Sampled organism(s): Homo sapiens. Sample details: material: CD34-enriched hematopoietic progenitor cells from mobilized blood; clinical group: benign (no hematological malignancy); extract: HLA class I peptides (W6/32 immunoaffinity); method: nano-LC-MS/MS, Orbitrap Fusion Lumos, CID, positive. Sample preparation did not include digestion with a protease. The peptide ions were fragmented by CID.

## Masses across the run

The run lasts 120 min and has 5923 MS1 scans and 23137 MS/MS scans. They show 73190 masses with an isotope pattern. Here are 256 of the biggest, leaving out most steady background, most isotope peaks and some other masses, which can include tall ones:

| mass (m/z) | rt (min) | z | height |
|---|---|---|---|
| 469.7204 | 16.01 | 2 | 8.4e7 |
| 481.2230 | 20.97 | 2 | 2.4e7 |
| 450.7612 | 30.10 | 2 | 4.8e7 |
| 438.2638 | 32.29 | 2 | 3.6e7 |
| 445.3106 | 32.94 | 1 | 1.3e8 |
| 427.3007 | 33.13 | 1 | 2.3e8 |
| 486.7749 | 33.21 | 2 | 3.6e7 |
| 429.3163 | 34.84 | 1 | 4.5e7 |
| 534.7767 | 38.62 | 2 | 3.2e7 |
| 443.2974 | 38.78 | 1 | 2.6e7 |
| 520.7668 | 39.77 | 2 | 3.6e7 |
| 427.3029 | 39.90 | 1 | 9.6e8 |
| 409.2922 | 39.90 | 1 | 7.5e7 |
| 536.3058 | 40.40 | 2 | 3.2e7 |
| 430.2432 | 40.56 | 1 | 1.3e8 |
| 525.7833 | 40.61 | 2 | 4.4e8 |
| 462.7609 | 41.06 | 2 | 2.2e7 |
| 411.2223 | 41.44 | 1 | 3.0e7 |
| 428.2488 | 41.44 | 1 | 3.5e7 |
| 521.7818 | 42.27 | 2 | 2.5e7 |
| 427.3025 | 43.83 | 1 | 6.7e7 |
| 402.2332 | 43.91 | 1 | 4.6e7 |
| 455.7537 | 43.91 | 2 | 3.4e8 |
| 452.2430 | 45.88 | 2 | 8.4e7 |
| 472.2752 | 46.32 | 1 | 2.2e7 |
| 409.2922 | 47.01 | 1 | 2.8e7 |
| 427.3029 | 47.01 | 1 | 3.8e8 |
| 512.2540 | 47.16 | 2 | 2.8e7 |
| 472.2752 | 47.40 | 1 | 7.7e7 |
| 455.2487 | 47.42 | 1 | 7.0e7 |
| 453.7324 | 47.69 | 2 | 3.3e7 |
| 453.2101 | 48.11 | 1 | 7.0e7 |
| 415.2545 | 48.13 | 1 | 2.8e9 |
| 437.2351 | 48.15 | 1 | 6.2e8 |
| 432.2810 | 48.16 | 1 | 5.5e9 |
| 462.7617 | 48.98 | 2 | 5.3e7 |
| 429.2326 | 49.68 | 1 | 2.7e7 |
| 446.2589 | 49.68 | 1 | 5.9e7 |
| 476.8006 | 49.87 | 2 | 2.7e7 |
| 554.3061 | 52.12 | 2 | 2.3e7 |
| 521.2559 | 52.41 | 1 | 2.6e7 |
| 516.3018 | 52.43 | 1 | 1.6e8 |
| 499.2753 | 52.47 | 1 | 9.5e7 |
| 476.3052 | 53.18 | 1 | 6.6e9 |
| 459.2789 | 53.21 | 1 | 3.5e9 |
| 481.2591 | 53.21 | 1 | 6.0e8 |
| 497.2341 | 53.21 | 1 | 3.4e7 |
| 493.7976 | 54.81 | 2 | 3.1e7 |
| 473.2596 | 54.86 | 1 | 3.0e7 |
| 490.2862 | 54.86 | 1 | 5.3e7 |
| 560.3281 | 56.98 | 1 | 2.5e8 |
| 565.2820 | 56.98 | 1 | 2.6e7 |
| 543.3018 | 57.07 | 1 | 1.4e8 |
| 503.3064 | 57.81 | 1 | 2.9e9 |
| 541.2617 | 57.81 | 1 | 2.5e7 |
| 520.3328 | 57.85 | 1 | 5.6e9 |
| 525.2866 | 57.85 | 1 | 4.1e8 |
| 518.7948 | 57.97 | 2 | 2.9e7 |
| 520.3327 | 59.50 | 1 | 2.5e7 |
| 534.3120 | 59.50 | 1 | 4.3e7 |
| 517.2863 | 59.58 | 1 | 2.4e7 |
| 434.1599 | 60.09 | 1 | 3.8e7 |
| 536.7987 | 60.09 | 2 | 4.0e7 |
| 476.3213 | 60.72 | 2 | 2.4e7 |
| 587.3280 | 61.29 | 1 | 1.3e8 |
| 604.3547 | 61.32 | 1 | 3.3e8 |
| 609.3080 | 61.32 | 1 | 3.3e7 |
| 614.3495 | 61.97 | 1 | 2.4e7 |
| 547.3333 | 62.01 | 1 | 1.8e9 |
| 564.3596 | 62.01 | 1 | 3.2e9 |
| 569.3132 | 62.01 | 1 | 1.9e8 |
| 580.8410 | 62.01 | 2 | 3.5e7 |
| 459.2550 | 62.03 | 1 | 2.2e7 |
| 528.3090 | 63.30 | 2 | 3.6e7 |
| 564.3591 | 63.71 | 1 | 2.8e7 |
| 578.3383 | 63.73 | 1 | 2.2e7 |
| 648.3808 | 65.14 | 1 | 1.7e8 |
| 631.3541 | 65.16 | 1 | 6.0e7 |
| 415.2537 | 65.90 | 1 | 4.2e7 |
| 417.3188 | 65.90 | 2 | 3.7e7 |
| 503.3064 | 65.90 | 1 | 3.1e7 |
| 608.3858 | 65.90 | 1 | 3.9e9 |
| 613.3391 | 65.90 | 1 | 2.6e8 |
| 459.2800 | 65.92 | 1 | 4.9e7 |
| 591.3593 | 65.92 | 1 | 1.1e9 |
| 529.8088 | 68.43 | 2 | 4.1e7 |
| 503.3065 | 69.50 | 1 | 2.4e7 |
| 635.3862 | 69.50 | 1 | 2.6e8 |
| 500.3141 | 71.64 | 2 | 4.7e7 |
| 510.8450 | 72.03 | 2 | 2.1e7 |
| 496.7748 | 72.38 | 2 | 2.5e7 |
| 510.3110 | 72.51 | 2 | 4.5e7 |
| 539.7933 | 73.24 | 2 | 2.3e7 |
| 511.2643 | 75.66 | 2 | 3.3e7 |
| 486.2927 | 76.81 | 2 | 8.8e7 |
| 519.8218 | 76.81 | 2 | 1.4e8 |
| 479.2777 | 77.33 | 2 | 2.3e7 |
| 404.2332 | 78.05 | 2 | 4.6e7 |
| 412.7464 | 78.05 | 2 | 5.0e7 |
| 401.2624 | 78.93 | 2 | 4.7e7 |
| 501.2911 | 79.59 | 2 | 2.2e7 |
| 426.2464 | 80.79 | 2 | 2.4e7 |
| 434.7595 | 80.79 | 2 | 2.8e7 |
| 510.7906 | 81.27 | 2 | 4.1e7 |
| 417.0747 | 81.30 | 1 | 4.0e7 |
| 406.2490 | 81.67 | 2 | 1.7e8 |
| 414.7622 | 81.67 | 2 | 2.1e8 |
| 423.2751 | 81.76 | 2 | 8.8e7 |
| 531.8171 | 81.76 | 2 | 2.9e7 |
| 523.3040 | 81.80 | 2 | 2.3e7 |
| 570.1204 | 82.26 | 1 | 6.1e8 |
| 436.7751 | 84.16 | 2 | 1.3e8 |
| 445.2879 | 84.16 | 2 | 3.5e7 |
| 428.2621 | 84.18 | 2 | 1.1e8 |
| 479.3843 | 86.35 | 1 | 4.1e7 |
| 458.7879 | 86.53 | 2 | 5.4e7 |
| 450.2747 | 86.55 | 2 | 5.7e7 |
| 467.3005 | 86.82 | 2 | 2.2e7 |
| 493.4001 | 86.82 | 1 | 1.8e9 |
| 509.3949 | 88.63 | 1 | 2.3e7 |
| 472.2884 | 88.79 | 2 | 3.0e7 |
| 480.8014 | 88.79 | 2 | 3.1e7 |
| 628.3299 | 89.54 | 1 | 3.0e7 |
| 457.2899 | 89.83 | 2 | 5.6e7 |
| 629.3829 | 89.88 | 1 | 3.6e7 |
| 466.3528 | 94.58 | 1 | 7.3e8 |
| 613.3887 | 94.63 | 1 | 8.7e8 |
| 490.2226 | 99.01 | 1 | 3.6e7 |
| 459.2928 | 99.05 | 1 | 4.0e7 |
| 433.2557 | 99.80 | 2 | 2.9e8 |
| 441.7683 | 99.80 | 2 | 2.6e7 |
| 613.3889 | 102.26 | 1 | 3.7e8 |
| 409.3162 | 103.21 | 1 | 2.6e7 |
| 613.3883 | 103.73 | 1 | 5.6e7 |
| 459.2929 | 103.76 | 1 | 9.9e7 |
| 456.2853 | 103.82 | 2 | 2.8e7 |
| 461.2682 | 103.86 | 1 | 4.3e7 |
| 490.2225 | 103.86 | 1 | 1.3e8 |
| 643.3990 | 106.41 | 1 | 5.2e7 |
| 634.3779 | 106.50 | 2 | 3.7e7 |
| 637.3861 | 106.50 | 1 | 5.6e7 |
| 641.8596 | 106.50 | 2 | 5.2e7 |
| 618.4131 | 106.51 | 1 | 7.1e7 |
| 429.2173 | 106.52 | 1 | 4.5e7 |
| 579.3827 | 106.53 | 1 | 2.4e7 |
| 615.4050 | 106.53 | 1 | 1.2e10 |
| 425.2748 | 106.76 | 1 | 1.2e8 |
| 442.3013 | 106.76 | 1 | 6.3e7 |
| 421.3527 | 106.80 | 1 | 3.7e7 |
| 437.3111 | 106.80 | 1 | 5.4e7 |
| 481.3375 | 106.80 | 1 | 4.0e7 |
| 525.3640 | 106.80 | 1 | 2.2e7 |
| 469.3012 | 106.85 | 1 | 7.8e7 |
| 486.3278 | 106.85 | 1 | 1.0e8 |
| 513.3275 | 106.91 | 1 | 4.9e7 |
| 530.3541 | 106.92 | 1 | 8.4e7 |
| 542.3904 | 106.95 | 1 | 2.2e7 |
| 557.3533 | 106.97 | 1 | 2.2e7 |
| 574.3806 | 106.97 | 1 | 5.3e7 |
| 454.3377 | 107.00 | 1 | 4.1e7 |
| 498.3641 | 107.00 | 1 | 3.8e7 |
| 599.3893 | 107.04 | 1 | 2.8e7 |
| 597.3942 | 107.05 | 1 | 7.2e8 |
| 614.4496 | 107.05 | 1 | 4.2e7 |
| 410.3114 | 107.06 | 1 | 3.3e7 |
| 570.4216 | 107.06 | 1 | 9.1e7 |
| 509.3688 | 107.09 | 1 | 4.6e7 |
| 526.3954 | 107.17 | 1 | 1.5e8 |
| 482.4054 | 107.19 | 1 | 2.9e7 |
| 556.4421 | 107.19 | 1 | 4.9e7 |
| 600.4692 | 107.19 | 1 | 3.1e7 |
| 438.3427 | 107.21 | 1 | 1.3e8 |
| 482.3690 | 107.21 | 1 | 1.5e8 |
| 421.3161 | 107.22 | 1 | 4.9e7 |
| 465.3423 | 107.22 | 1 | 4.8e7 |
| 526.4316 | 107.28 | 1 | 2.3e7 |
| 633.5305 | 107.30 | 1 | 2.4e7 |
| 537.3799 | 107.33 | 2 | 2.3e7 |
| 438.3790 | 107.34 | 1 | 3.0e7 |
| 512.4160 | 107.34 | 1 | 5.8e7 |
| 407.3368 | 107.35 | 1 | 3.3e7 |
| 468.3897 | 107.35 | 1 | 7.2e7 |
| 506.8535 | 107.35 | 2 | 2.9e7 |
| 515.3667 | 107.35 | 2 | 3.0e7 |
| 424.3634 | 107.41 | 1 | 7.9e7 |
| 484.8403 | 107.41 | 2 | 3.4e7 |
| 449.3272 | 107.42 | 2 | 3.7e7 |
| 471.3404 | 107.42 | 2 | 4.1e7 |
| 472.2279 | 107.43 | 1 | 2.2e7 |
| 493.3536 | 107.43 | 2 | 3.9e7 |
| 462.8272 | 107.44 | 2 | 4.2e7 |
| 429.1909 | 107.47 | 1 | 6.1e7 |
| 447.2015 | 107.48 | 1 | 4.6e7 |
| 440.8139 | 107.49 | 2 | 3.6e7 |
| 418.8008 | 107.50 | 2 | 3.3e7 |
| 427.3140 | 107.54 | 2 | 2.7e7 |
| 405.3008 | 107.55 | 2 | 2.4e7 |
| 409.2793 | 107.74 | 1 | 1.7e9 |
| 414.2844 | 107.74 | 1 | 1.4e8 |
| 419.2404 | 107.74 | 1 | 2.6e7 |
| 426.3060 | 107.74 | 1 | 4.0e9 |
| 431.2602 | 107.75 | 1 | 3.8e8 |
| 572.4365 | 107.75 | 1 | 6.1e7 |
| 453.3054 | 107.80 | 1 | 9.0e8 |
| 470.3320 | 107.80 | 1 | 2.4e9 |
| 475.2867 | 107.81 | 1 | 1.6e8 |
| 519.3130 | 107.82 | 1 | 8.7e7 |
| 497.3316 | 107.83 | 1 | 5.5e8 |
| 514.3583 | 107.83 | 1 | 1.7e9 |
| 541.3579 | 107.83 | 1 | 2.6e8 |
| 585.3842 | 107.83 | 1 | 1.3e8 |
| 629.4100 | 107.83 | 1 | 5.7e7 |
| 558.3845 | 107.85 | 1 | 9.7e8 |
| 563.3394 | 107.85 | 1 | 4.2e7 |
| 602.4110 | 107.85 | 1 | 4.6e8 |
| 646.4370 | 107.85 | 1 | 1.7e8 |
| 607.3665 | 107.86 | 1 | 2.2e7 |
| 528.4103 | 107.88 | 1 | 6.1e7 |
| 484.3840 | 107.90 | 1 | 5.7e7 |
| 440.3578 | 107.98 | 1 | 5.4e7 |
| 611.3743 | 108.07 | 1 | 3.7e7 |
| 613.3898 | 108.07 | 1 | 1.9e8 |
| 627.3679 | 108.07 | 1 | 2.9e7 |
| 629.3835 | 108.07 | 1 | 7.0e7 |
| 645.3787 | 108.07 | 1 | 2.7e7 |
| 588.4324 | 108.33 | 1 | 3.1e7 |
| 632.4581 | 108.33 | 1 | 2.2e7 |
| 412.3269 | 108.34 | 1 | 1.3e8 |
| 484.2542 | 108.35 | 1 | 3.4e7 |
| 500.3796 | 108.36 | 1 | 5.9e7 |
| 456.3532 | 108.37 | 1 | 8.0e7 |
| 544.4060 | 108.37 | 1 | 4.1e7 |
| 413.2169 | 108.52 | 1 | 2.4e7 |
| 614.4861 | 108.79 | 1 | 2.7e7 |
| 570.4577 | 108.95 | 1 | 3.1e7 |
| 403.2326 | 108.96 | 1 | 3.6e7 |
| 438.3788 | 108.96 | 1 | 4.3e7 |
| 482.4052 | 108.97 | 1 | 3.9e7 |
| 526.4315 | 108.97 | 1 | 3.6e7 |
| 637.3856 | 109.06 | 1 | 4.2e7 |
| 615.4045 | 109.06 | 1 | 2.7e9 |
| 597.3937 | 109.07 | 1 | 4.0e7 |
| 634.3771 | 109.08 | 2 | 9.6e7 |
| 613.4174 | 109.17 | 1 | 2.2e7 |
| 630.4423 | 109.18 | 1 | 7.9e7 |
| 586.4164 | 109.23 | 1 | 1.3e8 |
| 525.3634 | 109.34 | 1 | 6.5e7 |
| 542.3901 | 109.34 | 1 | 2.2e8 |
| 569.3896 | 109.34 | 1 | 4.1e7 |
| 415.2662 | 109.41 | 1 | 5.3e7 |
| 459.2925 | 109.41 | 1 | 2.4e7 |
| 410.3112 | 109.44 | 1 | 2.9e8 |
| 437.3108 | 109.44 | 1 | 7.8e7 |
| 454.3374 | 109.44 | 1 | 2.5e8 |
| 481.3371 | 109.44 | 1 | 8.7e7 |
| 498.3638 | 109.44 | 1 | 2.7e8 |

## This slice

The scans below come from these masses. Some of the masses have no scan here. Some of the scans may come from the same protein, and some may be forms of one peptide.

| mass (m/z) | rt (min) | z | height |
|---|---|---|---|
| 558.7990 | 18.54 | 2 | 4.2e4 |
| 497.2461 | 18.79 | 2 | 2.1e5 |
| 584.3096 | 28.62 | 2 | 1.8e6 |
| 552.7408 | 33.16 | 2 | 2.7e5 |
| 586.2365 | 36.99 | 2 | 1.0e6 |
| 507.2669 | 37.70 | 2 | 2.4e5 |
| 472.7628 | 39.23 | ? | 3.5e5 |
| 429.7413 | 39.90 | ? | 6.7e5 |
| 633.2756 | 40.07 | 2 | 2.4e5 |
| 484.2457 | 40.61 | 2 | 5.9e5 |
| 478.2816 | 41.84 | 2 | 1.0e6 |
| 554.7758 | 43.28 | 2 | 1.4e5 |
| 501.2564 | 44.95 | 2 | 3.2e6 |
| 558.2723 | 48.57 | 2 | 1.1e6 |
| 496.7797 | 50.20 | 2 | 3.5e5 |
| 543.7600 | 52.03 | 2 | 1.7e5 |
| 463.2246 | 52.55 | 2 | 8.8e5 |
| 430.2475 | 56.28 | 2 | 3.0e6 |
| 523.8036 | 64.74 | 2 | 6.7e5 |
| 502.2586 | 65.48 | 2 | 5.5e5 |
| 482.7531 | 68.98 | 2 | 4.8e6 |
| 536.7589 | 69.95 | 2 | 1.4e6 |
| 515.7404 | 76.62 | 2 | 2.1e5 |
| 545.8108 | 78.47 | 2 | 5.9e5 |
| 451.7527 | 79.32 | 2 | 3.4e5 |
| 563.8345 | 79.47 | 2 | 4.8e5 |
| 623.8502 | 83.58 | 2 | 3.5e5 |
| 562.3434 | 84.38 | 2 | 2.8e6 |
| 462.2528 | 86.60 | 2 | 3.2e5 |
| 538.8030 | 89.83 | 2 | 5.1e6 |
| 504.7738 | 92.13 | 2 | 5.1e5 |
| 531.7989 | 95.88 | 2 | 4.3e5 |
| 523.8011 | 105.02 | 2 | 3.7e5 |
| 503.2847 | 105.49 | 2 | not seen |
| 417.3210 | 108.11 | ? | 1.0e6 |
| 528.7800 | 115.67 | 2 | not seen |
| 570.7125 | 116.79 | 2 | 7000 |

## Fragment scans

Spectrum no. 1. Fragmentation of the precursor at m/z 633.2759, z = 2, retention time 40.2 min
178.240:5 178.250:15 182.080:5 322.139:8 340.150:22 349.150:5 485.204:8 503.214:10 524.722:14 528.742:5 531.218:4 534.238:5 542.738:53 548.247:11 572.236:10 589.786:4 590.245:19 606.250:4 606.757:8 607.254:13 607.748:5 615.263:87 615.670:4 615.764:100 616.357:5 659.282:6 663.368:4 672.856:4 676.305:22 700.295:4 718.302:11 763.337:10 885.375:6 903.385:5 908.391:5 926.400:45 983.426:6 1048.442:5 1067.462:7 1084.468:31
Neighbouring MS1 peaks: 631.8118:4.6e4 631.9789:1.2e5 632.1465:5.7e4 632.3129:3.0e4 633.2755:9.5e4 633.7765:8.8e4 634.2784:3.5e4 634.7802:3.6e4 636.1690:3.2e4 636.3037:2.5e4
Peptide matches:
- QAYGQQSYGTY - 0.99
Fragment ions:
y1 182.080
y3 340.150
y4 503.214
y5 590.245
y6 718.302
y8 903.385
b5 548.247
b6 676.305
b7 763.337
b8 926.400
b9 983.426
b10 1084.468
y3-H2O 322.139
y4-H2O 485.204
y5-H2O 572.236
y6-H2O 700.295
y8-H2O 885.375
y9-H2O 1048.442
b5-NH3 531.218
b6-NH3 659.282
b8-H2O 908.391
int. YGQ 349.150

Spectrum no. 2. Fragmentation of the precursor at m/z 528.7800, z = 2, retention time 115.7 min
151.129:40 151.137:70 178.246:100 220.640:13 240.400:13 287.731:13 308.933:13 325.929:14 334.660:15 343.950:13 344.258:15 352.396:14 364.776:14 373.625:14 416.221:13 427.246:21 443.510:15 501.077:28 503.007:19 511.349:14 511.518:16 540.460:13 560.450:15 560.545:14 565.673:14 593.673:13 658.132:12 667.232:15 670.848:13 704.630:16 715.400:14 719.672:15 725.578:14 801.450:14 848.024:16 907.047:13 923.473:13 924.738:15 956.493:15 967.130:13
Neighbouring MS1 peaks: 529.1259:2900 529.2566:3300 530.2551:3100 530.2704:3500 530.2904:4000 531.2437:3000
Peptide matches: no confident match

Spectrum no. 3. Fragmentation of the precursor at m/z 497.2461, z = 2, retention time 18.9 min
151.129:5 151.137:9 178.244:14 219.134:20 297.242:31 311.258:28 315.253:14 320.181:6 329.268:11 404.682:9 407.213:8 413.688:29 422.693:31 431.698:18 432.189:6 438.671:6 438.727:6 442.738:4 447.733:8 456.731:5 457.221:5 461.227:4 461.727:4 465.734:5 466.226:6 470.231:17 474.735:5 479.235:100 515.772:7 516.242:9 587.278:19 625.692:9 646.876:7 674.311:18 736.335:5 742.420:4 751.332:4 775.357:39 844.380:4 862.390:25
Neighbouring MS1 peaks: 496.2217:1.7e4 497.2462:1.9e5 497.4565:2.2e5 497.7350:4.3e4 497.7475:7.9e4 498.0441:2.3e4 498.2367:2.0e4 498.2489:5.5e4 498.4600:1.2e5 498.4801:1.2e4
Peptide matches:
- TREEASTSL - 0.99
Fragment ions:
y2 219.134
y3 320.181
y4 407.213
y7 736.335
b4 516.242
b5 587.278
b6 674.311
b7 775.357
b8 862.390
b8++ 431.698
b8-H2O 844.380
b8-H2O++ 422.693

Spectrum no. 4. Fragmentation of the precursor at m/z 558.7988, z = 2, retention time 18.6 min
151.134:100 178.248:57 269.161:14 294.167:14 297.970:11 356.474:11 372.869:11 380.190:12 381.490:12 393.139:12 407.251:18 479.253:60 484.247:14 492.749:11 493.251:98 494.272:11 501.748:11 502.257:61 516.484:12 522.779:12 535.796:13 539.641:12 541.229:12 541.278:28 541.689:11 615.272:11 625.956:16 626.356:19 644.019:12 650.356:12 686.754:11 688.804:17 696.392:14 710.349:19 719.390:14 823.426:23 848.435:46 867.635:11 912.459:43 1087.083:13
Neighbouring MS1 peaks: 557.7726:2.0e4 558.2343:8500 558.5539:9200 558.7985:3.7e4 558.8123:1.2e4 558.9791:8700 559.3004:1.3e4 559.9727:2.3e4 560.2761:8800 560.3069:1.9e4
Peptide matches:
- HRIPTNEHL - 0.99
Fragment ions:
y2 269.161
y6 710.349
y7 823.426
b2 294.167
b3 407.251
b6 719.390
b7 848.435
b8++ 493.251
y3-H2O 380.190
b8-H2O++ 484.247

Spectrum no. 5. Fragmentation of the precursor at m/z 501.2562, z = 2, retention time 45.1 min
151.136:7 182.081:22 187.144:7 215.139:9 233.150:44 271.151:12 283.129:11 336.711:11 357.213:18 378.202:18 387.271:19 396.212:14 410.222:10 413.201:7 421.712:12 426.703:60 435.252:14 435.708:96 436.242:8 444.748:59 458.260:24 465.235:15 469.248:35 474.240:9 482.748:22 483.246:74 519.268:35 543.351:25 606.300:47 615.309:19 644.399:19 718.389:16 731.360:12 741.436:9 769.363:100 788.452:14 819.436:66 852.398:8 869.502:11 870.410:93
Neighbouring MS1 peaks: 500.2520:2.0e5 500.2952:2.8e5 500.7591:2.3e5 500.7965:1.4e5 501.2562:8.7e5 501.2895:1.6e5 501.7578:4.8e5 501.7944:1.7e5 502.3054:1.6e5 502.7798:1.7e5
Peptide matches:
- NRTFSYTL - 0.99
Fragment ions:
y2 233.150
y3 396.212
y4 483.246
y6 731.360
b2 271.151
b4 519.268
b5 606.300
b6 769.363
b7 870.410
b7++ 435.708
y2-H2O 215.139
y3-H2O 378.202
y4-H2O 465.235
b7-H2O 852.398
b7-H2O++ 426.703

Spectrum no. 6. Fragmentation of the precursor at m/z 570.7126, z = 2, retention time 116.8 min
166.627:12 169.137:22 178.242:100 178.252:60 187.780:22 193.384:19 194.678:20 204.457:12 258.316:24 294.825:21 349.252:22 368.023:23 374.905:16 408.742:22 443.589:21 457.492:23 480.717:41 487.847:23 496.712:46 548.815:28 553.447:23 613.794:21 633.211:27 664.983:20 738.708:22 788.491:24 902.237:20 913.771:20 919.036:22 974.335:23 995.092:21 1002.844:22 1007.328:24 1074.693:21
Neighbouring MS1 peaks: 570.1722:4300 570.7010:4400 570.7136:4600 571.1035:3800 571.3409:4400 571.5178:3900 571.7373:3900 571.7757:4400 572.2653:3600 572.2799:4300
Peptide matches: unidentified

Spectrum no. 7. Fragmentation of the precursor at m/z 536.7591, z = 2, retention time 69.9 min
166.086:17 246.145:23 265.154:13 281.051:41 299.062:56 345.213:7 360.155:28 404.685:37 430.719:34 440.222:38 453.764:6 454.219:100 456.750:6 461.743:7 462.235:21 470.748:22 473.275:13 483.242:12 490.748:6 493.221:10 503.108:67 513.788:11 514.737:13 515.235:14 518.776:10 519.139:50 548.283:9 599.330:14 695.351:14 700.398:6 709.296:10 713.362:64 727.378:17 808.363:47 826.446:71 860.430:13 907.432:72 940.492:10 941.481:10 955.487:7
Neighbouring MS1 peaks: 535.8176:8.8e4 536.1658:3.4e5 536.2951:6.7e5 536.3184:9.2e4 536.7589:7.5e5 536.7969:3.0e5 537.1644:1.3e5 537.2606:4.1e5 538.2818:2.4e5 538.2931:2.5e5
Peptide matches:
- DPFPDHVVF - 0.99
Fragment ions:
y1 166.086
y2 265.154
y6 713.362
y7 860.430
y7++ 430.719
b3 360.155
b6 709.296
b7 808.363
b7++ 404.685
b8 907.432
b8++ 454.219
y6-H2O 695.351
int. PDHVV 548.283
Probable second peptide in the scan: SLHEFLVNL [z=2] - y2 246.145, y3 345.213, b6 727.378, b7 826.446, b8 940.492

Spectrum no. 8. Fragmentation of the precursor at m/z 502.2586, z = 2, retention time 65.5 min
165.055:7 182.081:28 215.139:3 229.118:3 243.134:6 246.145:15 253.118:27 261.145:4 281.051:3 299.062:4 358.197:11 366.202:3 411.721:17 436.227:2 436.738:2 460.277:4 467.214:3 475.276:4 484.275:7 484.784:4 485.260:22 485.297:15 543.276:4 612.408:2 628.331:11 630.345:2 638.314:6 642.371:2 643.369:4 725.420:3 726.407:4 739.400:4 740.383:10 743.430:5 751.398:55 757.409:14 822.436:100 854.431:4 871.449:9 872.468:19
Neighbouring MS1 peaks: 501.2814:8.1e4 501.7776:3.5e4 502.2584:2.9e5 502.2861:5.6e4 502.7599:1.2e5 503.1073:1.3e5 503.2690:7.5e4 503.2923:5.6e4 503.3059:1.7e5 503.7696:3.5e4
Peptide matches:
- NPTDPLLAY - 0.90
Fragment ions:
y1 182.081
y2 253.118
y3 366.202
b6 638.314
b7 751.398
b8 822.436
y8-H2O 871.449
Probable second peptide in the scan: ILNSTTIEI [z=2] - y2 261.145, y4 475.276, b6 630.345, b7 743.430, b8 872.468

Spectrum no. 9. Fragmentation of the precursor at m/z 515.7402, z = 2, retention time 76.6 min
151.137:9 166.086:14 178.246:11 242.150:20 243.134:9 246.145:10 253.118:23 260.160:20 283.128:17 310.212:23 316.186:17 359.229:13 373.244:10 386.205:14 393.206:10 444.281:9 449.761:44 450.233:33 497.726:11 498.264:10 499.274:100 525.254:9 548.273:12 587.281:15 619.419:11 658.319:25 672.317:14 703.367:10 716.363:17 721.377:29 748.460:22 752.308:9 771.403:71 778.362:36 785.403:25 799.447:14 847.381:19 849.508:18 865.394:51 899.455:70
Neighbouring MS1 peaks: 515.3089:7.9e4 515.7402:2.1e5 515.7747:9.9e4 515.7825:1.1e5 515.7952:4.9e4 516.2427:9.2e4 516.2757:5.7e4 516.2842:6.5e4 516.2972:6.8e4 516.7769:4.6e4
Peptide matches:
- IFDSSDLSF - 0.90
Fragment ions:
y1 166.086
y2 253.118
b7 778.362
b8 865.394
y7-H2O 752.308
b8-H2O 847.381
Probable second peptide in the scan: LPVPVLETY [z=2] - y2 283.128, b3 310.212, y4 525.254, b6 619.419, y6 721.377, b7 748.460, b8 849.508

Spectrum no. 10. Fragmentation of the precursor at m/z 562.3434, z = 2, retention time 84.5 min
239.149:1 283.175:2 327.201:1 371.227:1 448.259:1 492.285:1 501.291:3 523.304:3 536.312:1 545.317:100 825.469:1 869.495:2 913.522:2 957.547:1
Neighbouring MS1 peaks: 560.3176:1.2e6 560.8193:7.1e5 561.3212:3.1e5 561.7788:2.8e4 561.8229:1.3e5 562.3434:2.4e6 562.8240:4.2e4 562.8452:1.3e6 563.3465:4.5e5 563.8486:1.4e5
Peptide matches: no peptide assigned

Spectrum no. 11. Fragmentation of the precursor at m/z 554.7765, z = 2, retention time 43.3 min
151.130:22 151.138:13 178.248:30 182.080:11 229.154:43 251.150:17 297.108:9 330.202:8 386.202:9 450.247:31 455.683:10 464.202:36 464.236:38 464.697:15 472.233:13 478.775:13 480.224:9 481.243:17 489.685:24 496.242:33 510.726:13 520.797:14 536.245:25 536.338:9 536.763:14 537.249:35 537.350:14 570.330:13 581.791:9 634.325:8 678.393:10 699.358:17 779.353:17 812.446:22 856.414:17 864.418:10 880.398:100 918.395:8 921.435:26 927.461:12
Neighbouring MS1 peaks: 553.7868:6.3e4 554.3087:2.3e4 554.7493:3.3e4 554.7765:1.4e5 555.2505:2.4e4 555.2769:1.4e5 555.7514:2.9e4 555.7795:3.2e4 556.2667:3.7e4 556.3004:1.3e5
Peptide matches:
- TPNRVMLDY - 0.90
Fragment ions:
y1 182.080
y2 297.108
b6 699.358
b7 812.446
b8 927.461
b8++ 464.236

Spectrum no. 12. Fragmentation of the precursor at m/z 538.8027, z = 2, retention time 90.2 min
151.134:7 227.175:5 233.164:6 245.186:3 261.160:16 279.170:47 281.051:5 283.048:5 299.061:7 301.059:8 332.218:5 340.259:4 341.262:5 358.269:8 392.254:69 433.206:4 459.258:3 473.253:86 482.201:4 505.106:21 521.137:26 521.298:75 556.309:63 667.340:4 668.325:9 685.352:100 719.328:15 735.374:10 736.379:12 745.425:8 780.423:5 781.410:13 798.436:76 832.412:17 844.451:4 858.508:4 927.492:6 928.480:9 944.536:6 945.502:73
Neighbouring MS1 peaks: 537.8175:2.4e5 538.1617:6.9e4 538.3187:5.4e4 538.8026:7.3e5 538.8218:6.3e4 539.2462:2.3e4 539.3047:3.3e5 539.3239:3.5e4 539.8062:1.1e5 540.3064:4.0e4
Peptide matches:
- TLNNLEIFL - 0.99
Fragment ions:
y2 279.170
y3 392.254
y4 521.298
b5 556.309
b6 685.352
b7 798.436
b8 945.502
y2-H2O 261.160
y7-H2O 844.451
b6-H2O 667.340
b6-NH3 668.325
b7-H2O 780.423
b7-NH3 781.410
b8-H2O 927.492
b8-NH3 928.480

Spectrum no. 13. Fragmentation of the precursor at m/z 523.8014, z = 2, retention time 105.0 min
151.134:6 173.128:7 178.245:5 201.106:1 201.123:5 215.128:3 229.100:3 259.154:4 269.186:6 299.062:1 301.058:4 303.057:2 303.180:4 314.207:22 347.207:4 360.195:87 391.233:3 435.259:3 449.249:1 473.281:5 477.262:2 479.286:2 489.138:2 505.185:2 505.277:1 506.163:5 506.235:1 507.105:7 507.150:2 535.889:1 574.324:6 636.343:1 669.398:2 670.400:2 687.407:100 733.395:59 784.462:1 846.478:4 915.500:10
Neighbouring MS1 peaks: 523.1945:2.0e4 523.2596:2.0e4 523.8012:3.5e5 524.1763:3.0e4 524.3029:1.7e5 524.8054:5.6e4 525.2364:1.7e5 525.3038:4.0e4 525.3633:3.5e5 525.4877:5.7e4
Peptide matches:
- SLLPYLPML - 0.99
Fragment ions:
y3 360.195
y4 473.281
y5 636.343
y6 733.395
y7 846.478
b2 201.123
b3 314.207
b5 574.324
b6 687.407
b7 784.462
b8 915.500
b6-H2O 669.398
a2 173.128
int. PM-CO 201.106
int. PM 229.100

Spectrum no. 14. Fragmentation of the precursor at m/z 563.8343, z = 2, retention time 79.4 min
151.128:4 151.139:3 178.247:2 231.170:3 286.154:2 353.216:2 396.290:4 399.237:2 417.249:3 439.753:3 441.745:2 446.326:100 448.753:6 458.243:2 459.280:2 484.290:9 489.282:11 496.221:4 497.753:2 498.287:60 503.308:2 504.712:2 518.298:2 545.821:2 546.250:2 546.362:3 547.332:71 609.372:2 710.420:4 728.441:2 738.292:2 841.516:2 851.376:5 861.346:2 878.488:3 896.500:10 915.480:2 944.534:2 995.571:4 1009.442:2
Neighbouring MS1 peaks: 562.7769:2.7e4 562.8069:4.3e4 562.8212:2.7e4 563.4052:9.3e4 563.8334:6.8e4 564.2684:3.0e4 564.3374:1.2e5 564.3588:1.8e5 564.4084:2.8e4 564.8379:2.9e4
Peptide matches:
- ERLPLTWVL - 0.99
Fragment ions:
y2 231.170
y3 417.249
y4 518.298
y6 728.441
y7 841.516
b2 286.154
b3 399.237
b5 609.372
b6 710.420
b7 896.500
b7++ 448.753
b8 995.571
b8++ 498.287
b7-H2O 878.488
b7-H2O++ 439.753
b8-H2O++ 489.282

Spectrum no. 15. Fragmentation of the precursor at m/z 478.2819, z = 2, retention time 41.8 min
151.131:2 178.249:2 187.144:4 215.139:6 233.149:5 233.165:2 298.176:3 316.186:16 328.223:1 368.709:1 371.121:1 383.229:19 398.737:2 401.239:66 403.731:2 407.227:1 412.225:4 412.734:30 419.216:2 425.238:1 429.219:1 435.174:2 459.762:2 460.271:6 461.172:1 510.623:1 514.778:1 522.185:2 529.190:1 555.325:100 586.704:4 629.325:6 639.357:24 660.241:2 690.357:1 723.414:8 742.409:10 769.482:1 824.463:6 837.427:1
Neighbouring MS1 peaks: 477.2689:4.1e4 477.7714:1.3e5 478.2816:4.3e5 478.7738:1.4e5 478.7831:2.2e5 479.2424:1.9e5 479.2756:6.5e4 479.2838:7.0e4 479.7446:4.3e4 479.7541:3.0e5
Peptide matches:
- LRDAVPATL - 0.90
Fragment ions:
y2 233.149
y4 401.239
b5 555.325
b7 723.414
b8 824.463
b8++ 412.734
y2-H2O 215.139
y4-H2O 383.229
b8-H2O++ 403.731

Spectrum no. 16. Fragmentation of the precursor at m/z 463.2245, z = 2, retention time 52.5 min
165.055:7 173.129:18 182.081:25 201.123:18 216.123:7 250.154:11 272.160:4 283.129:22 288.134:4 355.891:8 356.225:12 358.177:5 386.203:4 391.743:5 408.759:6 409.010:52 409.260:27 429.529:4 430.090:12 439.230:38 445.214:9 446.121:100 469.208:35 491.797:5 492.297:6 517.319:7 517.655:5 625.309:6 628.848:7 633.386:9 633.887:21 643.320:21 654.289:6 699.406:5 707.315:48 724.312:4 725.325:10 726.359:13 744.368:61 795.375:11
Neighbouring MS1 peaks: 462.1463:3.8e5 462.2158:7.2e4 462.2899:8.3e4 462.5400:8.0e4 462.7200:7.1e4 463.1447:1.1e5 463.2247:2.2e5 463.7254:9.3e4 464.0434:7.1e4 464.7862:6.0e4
Peptide matches:
- TVAGGAWTY - 0.99
Fragment ions:
y1 182.081
y2 283.129
y3 469.208
y6 654.289
y7 725.325
b2 201.123
b3 272.160
b5 386.203
b7 643.320
b8 744.368
y7-H2O 707.315
b6-H2O 439.230
b7-H2O 625.309
b8-H2O 726.359
a2 173.129
int. WT 288.134

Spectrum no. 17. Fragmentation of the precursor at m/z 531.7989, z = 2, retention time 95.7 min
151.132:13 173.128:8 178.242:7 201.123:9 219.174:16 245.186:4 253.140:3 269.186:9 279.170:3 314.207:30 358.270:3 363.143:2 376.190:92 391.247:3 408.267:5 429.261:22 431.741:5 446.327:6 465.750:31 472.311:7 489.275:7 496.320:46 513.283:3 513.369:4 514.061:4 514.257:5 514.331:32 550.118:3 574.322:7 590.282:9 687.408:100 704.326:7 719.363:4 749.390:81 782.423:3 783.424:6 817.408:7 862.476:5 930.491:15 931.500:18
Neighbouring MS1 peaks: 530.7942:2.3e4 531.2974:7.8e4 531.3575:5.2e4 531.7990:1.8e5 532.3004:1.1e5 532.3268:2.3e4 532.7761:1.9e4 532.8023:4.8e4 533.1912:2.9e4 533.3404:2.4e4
Compared with scan 13, this peptide measures about 16.00 Da heavier. Shared peaks include scan 13's b2, b3, b5 and b6. Moved by the same mass: that scan's b8 to 931.500, y3 to 376.190, y4 to 489.275, y6 to 749.390, y7 to 862.476.
Peptide matches:
- SLLPYLPM(+15.99)L - 0.99
Fragment ions:
y3 376.190
y4 489.275
y6 749.390
y7 862.476
b2 201.123
b3 314.207
b5 574.322
b6 687.408
b8 931.500
a2 173.128
Probable second peptide in the scan: FLDDVNLIL [z=2] - y2 245.186, y3 358.270, y4 472.311, b5 590.282, b6 704.326, b7 817.408, b8 930.491

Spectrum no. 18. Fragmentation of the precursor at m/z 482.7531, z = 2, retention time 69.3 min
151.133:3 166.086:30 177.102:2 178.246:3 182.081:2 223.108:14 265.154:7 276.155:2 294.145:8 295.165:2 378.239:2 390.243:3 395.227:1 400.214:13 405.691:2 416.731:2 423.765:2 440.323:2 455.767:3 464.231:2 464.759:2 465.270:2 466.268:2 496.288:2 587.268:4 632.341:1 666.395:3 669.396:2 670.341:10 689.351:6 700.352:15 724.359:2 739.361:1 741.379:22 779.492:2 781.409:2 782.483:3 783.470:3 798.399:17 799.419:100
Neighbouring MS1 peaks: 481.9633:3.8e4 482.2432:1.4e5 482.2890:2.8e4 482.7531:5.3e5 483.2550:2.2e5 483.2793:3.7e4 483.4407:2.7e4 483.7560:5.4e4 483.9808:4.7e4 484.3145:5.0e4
Peptide matches:
- TPSSDVLVF - 0.40
- ALTDEGLVF - 0.35
The evidence is split between these peptides.
Fragment ions for the first candidate:
y1 166.086
y2 265.154
y3 378.239
b6 587.268
b7 700.352
b8 799.419
b8-H2O 781.409

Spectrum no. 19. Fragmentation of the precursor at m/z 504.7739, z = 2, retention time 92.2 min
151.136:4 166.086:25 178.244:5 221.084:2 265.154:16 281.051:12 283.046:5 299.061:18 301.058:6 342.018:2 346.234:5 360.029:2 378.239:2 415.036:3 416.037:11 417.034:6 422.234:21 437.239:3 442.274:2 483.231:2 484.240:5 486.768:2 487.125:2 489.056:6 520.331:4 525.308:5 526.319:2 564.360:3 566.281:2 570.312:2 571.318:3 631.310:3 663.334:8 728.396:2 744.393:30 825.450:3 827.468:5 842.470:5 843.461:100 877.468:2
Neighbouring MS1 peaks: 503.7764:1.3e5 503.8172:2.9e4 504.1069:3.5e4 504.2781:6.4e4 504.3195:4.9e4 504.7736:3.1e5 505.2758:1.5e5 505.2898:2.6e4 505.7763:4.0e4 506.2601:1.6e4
Peptide matches:
- TPADVFIVF - 0.99
Fragment ions:
y1 166.086
y2 265.154
y3 378.239
y4 525.308
b5 484.240
b6 631.310
b7 744.393
b8 843.461
b8-H2O 825.450

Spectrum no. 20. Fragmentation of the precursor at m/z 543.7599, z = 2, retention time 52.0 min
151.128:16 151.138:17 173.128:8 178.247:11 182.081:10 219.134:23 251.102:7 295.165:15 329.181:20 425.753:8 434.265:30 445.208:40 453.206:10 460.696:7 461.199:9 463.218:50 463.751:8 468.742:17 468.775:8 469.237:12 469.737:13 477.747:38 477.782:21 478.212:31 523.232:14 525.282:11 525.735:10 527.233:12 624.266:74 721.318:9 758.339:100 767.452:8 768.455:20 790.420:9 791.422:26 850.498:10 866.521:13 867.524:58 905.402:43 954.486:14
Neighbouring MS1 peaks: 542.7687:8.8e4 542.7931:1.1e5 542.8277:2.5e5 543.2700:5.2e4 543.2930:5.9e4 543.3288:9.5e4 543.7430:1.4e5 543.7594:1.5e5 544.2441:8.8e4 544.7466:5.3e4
Peptide matches:
- SLQPPDM(+15.99)SPV - 0.60
Fragment ions:
y7 758.339
b3 329.181
a2 173.128
Probable second peptide in the scan: YPYEAPPSY [z=2] - y1 182.081, y4 463.218, b5 624.266, b6 721.318, b8 905.402

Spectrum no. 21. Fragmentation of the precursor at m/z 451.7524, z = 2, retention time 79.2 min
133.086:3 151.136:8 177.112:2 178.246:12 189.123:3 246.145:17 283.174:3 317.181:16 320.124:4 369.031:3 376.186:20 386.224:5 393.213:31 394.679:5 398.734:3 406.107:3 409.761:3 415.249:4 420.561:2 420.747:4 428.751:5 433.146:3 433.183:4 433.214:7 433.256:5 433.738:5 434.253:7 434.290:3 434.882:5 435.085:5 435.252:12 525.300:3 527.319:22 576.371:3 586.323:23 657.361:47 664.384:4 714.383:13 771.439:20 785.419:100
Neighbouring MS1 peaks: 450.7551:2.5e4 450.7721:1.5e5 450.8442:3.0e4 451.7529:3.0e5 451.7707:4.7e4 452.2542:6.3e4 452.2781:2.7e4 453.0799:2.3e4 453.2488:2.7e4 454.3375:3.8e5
Peptide matches:
- FLDPLAGAV - 0.99
Fragment ions:
y2 189.123
y3 246.145
y4 317.181
y6 527.319
b3 376.186
b5 586.323
b6 657.361
b7 714.383
b8 785.419

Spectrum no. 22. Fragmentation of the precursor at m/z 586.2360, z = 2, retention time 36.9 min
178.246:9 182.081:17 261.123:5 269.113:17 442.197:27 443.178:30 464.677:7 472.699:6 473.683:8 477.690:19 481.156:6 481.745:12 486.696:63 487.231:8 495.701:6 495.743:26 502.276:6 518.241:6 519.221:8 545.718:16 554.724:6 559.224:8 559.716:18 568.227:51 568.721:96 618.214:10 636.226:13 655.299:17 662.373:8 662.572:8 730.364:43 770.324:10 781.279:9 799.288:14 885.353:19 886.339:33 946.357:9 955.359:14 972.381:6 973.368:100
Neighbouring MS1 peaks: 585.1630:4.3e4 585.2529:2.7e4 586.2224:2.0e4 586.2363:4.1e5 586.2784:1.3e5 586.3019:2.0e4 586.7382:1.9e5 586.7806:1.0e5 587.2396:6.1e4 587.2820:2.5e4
Peptide matches:
- QPFYHDDSY - 0.99
Fragment ions:
y1 182.081
y2 269.113
y5 636.226
y6 799.288
y7 946.357
y7++ 473.683
b8++ 495.701
y4-H2O 481.156
y5-H2O 618.214
y6-H2O 781.279
y7-H2O++ 464.677
b4-H2O 518.241
b4-NH3 519.221
b5-H2O 655.299
b6-H2O 770.324
b7-H2O 885.353
b7-NH3 886.339
b7-H2O++ 443.178
b8-H2O 972.381
b8-NH3 973.368
b8-H2O++ 486.696

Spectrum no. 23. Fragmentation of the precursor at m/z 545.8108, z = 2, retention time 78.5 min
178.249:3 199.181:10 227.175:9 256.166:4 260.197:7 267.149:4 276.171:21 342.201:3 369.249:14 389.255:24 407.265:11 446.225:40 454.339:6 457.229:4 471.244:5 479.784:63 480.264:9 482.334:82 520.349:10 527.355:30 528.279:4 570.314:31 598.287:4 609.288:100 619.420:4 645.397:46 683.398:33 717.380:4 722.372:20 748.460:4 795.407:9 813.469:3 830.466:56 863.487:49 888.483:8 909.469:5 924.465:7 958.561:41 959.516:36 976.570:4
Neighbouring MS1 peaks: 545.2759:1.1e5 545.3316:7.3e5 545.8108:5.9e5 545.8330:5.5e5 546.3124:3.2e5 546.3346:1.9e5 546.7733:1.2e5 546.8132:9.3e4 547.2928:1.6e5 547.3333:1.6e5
Peptide matches:
- ALALIYNEAL - 0.99
Fragment ions:
y4 446.225
y5 609.288
y6 722.372
b3 256.166
b4 369.249
b5 482.334
b6 645.397
b8 888.483
b9 959.516
a5 454.339
Probable second peptide in the scan: ILDEVIFKL [z=2] - b2 227.175, y2 260.197, b3 342.201, y3 407.265, b4 471.244, y4 520.349, b5 570.314, y5 619.420, b6 683.398, y6 748.460, b7 830.466, y7 863.487, b8 958.561, y8 976.570

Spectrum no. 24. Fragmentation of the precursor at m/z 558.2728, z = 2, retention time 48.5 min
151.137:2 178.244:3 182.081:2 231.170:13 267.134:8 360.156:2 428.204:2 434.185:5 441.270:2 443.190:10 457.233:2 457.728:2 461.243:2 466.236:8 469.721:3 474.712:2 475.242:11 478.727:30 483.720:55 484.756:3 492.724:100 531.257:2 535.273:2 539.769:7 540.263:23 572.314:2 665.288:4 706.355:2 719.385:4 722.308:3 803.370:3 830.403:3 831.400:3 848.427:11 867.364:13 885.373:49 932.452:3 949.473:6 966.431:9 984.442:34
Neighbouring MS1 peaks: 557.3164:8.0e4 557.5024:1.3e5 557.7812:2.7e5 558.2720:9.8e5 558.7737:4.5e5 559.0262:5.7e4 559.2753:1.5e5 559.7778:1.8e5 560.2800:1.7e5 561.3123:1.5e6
Peptide matches:
- ERDYTGYVL - 0.99
Fragment ions:
y2 231.170
b5 665.288
b6 722.308
b7 885.373
b7++ 443.190
b8 984.442
b8++ 492.724
b7-H2O 867.364
b7-H2O++ 434.185
b8-H2O 966.431
b8-H2O++ 483.720
Probable second peptide in the scan: QRISSFETF [z=2] - y2 267.134, b5 572.314, b6 719.385, b7 848.427, b8 949.473

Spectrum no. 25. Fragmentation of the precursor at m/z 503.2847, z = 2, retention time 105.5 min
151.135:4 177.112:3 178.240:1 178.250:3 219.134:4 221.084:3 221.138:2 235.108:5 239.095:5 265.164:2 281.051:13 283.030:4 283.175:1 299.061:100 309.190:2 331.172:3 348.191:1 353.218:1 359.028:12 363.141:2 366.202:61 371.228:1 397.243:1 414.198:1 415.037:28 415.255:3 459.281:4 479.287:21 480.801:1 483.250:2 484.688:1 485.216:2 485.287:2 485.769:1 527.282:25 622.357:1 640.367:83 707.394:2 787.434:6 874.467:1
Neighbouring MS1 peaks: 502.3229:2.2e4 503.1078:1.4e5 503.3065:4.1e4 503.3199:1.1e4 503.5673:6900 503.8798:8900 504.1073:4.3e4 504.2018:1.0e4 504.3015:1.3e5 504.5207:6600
Peptide matches:
- GLQDLLFSL - 0.95
Fragment ions:
y2 219.134
y3 366.202
y4 479.287
y6 707.394
b4 414.198
b5 527.282
b6 640.367
b7 787.434
b8 874.467
y3-H2O 348.191
b6-H2O 622.357
int. FS 235.108

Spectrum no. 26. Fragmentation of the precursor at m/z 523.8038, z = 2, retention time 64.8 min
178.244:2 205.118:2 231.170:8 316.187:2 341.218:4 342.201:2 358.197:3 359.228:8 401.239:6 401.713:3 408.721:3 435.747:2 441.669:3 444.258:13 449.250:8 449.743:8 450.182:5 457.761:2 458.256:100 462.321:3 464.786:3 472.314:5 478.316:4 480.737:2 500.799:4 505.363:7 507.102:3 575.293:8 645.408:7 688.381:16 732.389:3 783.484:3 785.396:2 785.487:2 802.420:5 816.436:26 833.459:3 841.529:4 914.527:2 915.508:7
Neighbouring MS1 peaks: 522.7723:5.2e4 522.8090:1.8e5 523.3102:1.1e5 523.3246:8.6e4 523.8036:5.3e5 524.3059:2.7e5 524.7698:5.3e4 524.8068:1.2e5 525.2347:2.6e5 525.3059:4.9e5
Peptide matches:
- GRDFVIQVL - 0.99
Fragment ions:
y2 231.170
y3 359.228
y4 472.314
b5 575.293
b6 688.381
b7 816.436
b7++ 408.721
b8 915.508
b8++ 458.256
y3-H2O 341.218
y3-NH3 342.201
b8-H2O++ 449.250
b8-NH3++ 449.743

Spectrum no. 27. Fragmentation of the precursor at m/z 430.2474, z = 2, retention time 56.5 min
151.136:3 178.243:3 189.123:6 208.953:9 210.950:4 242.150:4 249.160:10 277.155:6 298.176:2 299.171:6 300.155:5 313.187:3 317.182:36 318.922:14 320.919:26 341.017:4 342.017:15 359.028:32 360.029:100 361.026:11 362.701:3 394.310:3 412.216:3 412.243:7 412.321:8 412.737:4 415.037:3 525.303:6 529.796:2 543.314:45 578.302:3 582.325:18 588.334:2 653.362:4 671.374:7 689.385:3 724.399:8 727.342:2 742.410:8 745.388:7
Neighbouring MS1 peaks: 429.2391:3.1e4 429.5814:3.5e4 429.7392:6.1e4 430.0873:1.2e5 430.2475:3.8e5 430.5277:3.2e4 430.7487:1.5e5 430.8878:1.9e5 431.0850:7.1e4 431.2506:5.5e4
Peptide matches:
- GLTSAIQAV - 0.99
Fragment ions:
y2 189.123
y3 317.182
y6 588.334
y7 689.385
b6 543.314
b7 671.374
b8 742.410
y3-H2O 299.171
y3-NH3 300.155
b5-H2O 412.216
b6-H2O 525.303
b7-H2O 653.362
b8-H2O 724.399
int. AIQ 313.187

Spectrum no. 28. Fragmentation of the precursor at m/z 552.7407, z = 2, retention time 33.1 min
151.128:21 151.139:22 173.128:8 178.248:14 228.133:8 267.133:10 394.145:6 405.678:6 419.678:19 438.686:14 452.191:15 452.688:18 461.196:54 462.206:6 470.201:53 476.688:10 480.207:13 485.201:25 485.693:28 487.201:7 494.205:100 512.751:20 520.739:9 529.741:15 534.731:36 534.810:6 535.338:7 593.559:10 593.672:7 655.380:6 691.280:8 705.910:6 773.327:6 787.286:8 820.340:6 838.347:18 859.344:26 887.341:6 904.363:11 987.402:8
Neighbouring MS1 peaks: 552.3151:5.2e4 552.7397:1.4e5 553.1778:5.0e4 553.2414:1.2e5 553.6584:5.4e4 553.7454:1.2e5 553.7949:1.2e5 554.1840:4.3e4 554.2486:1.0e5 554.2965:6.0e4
Peptide matches:
- HTAHEDFTF - 0.90
Fragment ions:
y2 267.133
b6 691.280
b7 838.347
b7++ 419.678
b8++ 470.201
b7-H2O 820.340
b8-H2O++ 461.196

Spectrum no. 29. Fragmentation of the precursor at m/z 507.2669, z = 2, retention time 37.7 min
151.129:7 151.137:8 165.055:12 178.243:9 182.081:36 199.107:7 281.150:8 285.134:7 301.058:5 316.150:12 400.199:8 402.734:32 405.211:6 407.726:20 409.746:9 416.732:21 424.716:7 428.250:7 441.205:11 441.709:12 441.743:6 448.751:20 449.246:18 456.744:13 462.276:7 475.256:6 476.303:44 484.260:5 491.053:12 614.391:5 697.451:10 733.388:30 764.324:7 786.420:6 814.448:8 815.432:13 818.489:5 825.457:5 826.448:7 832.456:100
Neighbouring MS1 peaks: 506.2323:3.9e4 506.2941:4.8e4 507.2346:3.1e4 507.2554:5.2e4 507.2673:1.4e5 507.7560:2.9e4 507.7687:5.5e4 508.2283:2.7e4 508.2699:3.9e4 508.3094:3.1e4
Peptide matches:
- TPTKSFAVY - 0.99
Fragment ions:
y1 182.081
y2 281.150
y7 815.432
y8++ 456.744
b2 199.107
b4 428.250
b7 733.388
b8 832.456
b8++ 416.732
b8-H2O 814.448
b8-H2O++ 407.726
int. SFAV 405.211

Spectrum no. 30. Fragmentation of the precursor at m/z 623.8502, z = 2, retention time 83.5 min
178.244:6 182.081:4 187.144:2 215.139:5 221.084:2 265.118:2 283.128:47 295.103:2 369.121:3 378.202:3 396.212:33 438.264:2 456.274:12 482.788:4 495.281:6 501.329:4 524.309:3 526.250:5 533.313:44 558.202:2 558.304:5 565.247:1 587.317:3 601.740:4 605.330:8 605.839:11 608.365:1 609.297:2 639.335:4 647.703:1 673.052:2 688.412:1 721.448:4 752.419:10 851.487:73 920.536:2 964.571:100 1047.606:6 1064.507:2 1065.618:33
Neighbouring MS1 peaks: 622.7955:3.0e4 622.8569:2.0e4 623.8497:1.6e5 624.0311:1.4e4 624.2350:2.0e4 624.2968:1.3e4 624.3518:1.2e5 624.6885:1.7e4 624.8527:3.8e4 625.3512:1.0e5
Peptide matches:
- IPEGEILVITY - 0.99
Fragment ions:
y1 182.081
y2 283.128
y3 396.212
y4 495.281
y5 608.365
y6 721.448
b5 526.250
b6 639.335
b7 752.419
b8 851.487
b9 964.571
b10 1065.618
y2-H2O 265.118
y3-H2O 378.202
b10-H2O 1047.606
int. IT-CO 187.144
int. IT 215.139

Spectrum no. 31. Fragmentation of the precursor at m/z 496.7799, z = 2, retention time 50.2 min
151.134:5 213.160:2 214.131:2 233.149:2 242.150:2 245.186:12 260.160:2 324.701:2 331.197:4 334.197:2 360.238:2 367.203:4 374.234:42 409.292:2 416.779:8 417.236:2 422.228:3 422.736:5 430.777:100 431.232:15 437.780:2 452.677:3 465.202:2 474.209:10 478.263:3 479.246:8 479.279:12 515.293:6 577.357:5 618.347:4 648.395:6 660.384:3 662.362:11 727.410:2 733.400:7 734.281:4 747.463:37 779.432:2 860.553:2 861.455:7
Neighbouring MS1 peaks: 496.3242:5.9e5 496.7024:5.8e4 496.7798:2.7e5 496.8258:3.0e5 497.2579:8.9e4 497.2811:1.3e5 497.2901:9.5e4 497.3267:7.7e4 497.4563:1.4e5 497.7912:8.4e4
Peptide matches:
- SRSALFAQL - 0.99
Fragment ions:
y2 260.160
y3 331.197
y4 478.263
b5 515.293
b6 662.362
b7 733.400
b7++ 367.203
b8 861.455
b8++ 431.232
y2-H2O 242.150
b8-H2O++ 422.228

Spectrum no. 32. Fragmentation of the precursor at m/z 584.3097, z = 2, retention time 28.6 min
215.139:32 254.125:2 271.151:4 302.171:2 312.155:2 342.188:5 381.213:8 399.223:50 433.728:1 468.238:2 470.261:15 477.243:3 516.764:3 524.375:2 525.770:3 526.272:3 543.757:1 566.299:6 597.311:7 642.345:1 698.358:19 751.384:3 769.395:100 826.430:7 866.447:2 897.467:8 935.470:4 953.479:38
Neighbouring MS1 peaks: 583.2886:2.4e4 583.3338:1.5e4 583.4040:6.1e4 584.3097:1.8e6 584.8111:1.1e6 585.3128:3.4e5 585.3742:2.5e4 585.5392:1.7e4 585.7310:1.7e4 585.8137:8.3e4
Peptide matches:
- NRAPSATAPSPV - 0.99
Fragment ions:
y2 215.139
y3 302.171
y4 399.223
y5 470.261
y7 642.345
y9 826.430
y10 897.467
b2 271.151
b3 342.188
b5 526.272
b6 597.311
b7 698.358
b8 769.395
b9 866.447
b9++ 433.728
b10 953.479
b10++ 477.243
b11++ 525.770
y4-H2O 381.213
b2-NH3 254.125
b8-H2O 751.384
b10-H2O 935.470
b10-H2O++ 468.238
b11-H2O++ 516.764

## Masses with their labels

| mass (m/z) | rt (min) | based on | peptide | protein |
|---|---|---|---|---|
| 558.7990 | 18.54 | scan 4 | HRIPTNEHL | TRRAP |
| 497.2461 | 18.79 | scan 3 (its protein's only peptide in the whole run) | TREEASTSL | CLPTM1 (rests on one peptide) |
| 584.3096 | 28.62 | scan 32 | NRAPSATAPSPV | PDCD6IP |
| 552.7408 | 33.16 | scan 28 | HTAHEDFTF | EDC4 |
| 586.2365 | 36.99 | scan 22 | QPFYHDDSY | JUNB |
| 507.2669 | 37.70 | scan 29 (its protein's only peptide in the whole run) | TPTKSFAVY | PLEKHF2 (rests on one peptide) |
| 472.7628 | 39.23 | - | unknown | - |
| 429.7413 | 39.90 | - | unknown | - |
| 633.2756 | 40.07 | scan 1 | QAYGQQSYGTY | EWSR1 |
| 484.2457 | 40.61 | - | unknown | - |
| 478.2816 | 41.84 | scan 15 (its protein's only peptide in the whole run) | LRDAVPATL | RNASEH2C (rests on one peptide) |
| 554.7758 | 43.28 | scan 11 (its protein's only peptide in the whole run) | TPNRVMLDY | BICD2 (or a close relative) (rests on one peptide) |
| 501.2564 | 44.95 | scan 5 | NRTFSYTL | KEAP1 |
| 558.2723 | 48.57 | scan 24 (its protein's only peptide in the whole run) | ERDYTGYVL | DNAJC16 (rests on one peptide) |
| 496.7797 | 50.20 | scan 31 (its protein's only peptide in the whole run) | SRSALFAQL | CAP2 (rests on one peptide) |
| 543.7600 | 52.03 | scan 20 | SLQPPDM(+15.99)SPV (uncertain) | CORO7, if the peptide is right |
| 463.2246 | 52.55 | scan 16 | TVAGGAWTY | RPL37A |
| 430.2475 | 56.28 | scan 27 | GLTSAIQAV | GMEB1 |
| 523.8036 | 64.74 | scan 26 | GRDFVIQVL | HERC2 |
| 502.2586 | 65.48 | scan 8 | NPTDPLLAY | RERE |
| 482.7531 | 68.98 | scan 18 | TPSSDVLVF (only a guess) | RBBP4 (or a close relative), if the peptide is right |
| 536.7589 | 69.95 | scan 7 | DPFPDHVVF | ATM |
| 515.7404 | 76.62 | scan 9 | IFDSSDLSF | TFG |
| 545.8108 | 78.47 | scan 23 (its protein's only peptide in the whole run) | ALALIYNEAL | S100A6 (rests on one peptide) |
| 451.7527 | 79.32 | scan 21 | FLDPLAGAV | WASH2P (or a close relative) |
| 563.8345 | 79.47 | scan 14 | ERLPLTWVL | TRRAP |
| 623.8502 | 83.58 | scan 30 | IPEGEILVITY | STRAP |
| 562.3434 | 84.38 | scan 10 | unknown | - |
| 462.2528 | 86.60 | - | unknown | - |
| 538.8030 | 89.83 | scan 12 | TLNNLEIFL | MSH6 |
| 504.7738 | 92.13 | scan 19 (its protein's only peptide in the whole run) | TPADVFIVF | RO60 (rests on one peptide) |
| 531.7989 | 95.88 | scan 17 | SLLPYLPM(+15.99)L | TRRAP |
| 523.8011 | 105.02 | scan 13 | SLLPYLPML | TRRAP |
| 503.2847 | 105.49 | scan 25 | GLQDLLFSL | CIITA |
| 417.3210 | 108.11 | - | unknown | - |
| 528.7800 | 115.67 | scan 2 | unknown | - |
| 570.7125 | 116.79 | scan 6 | unknown | - |

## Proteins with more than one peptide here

- Scans 4, 13, 14 and 17: 3 peptides of Transformation/transcription domain-associated protein (TRRAP, Q9Y4A5). These scans cover residues 98-106, 819-827 and 1169-1177 of its 3859 residues.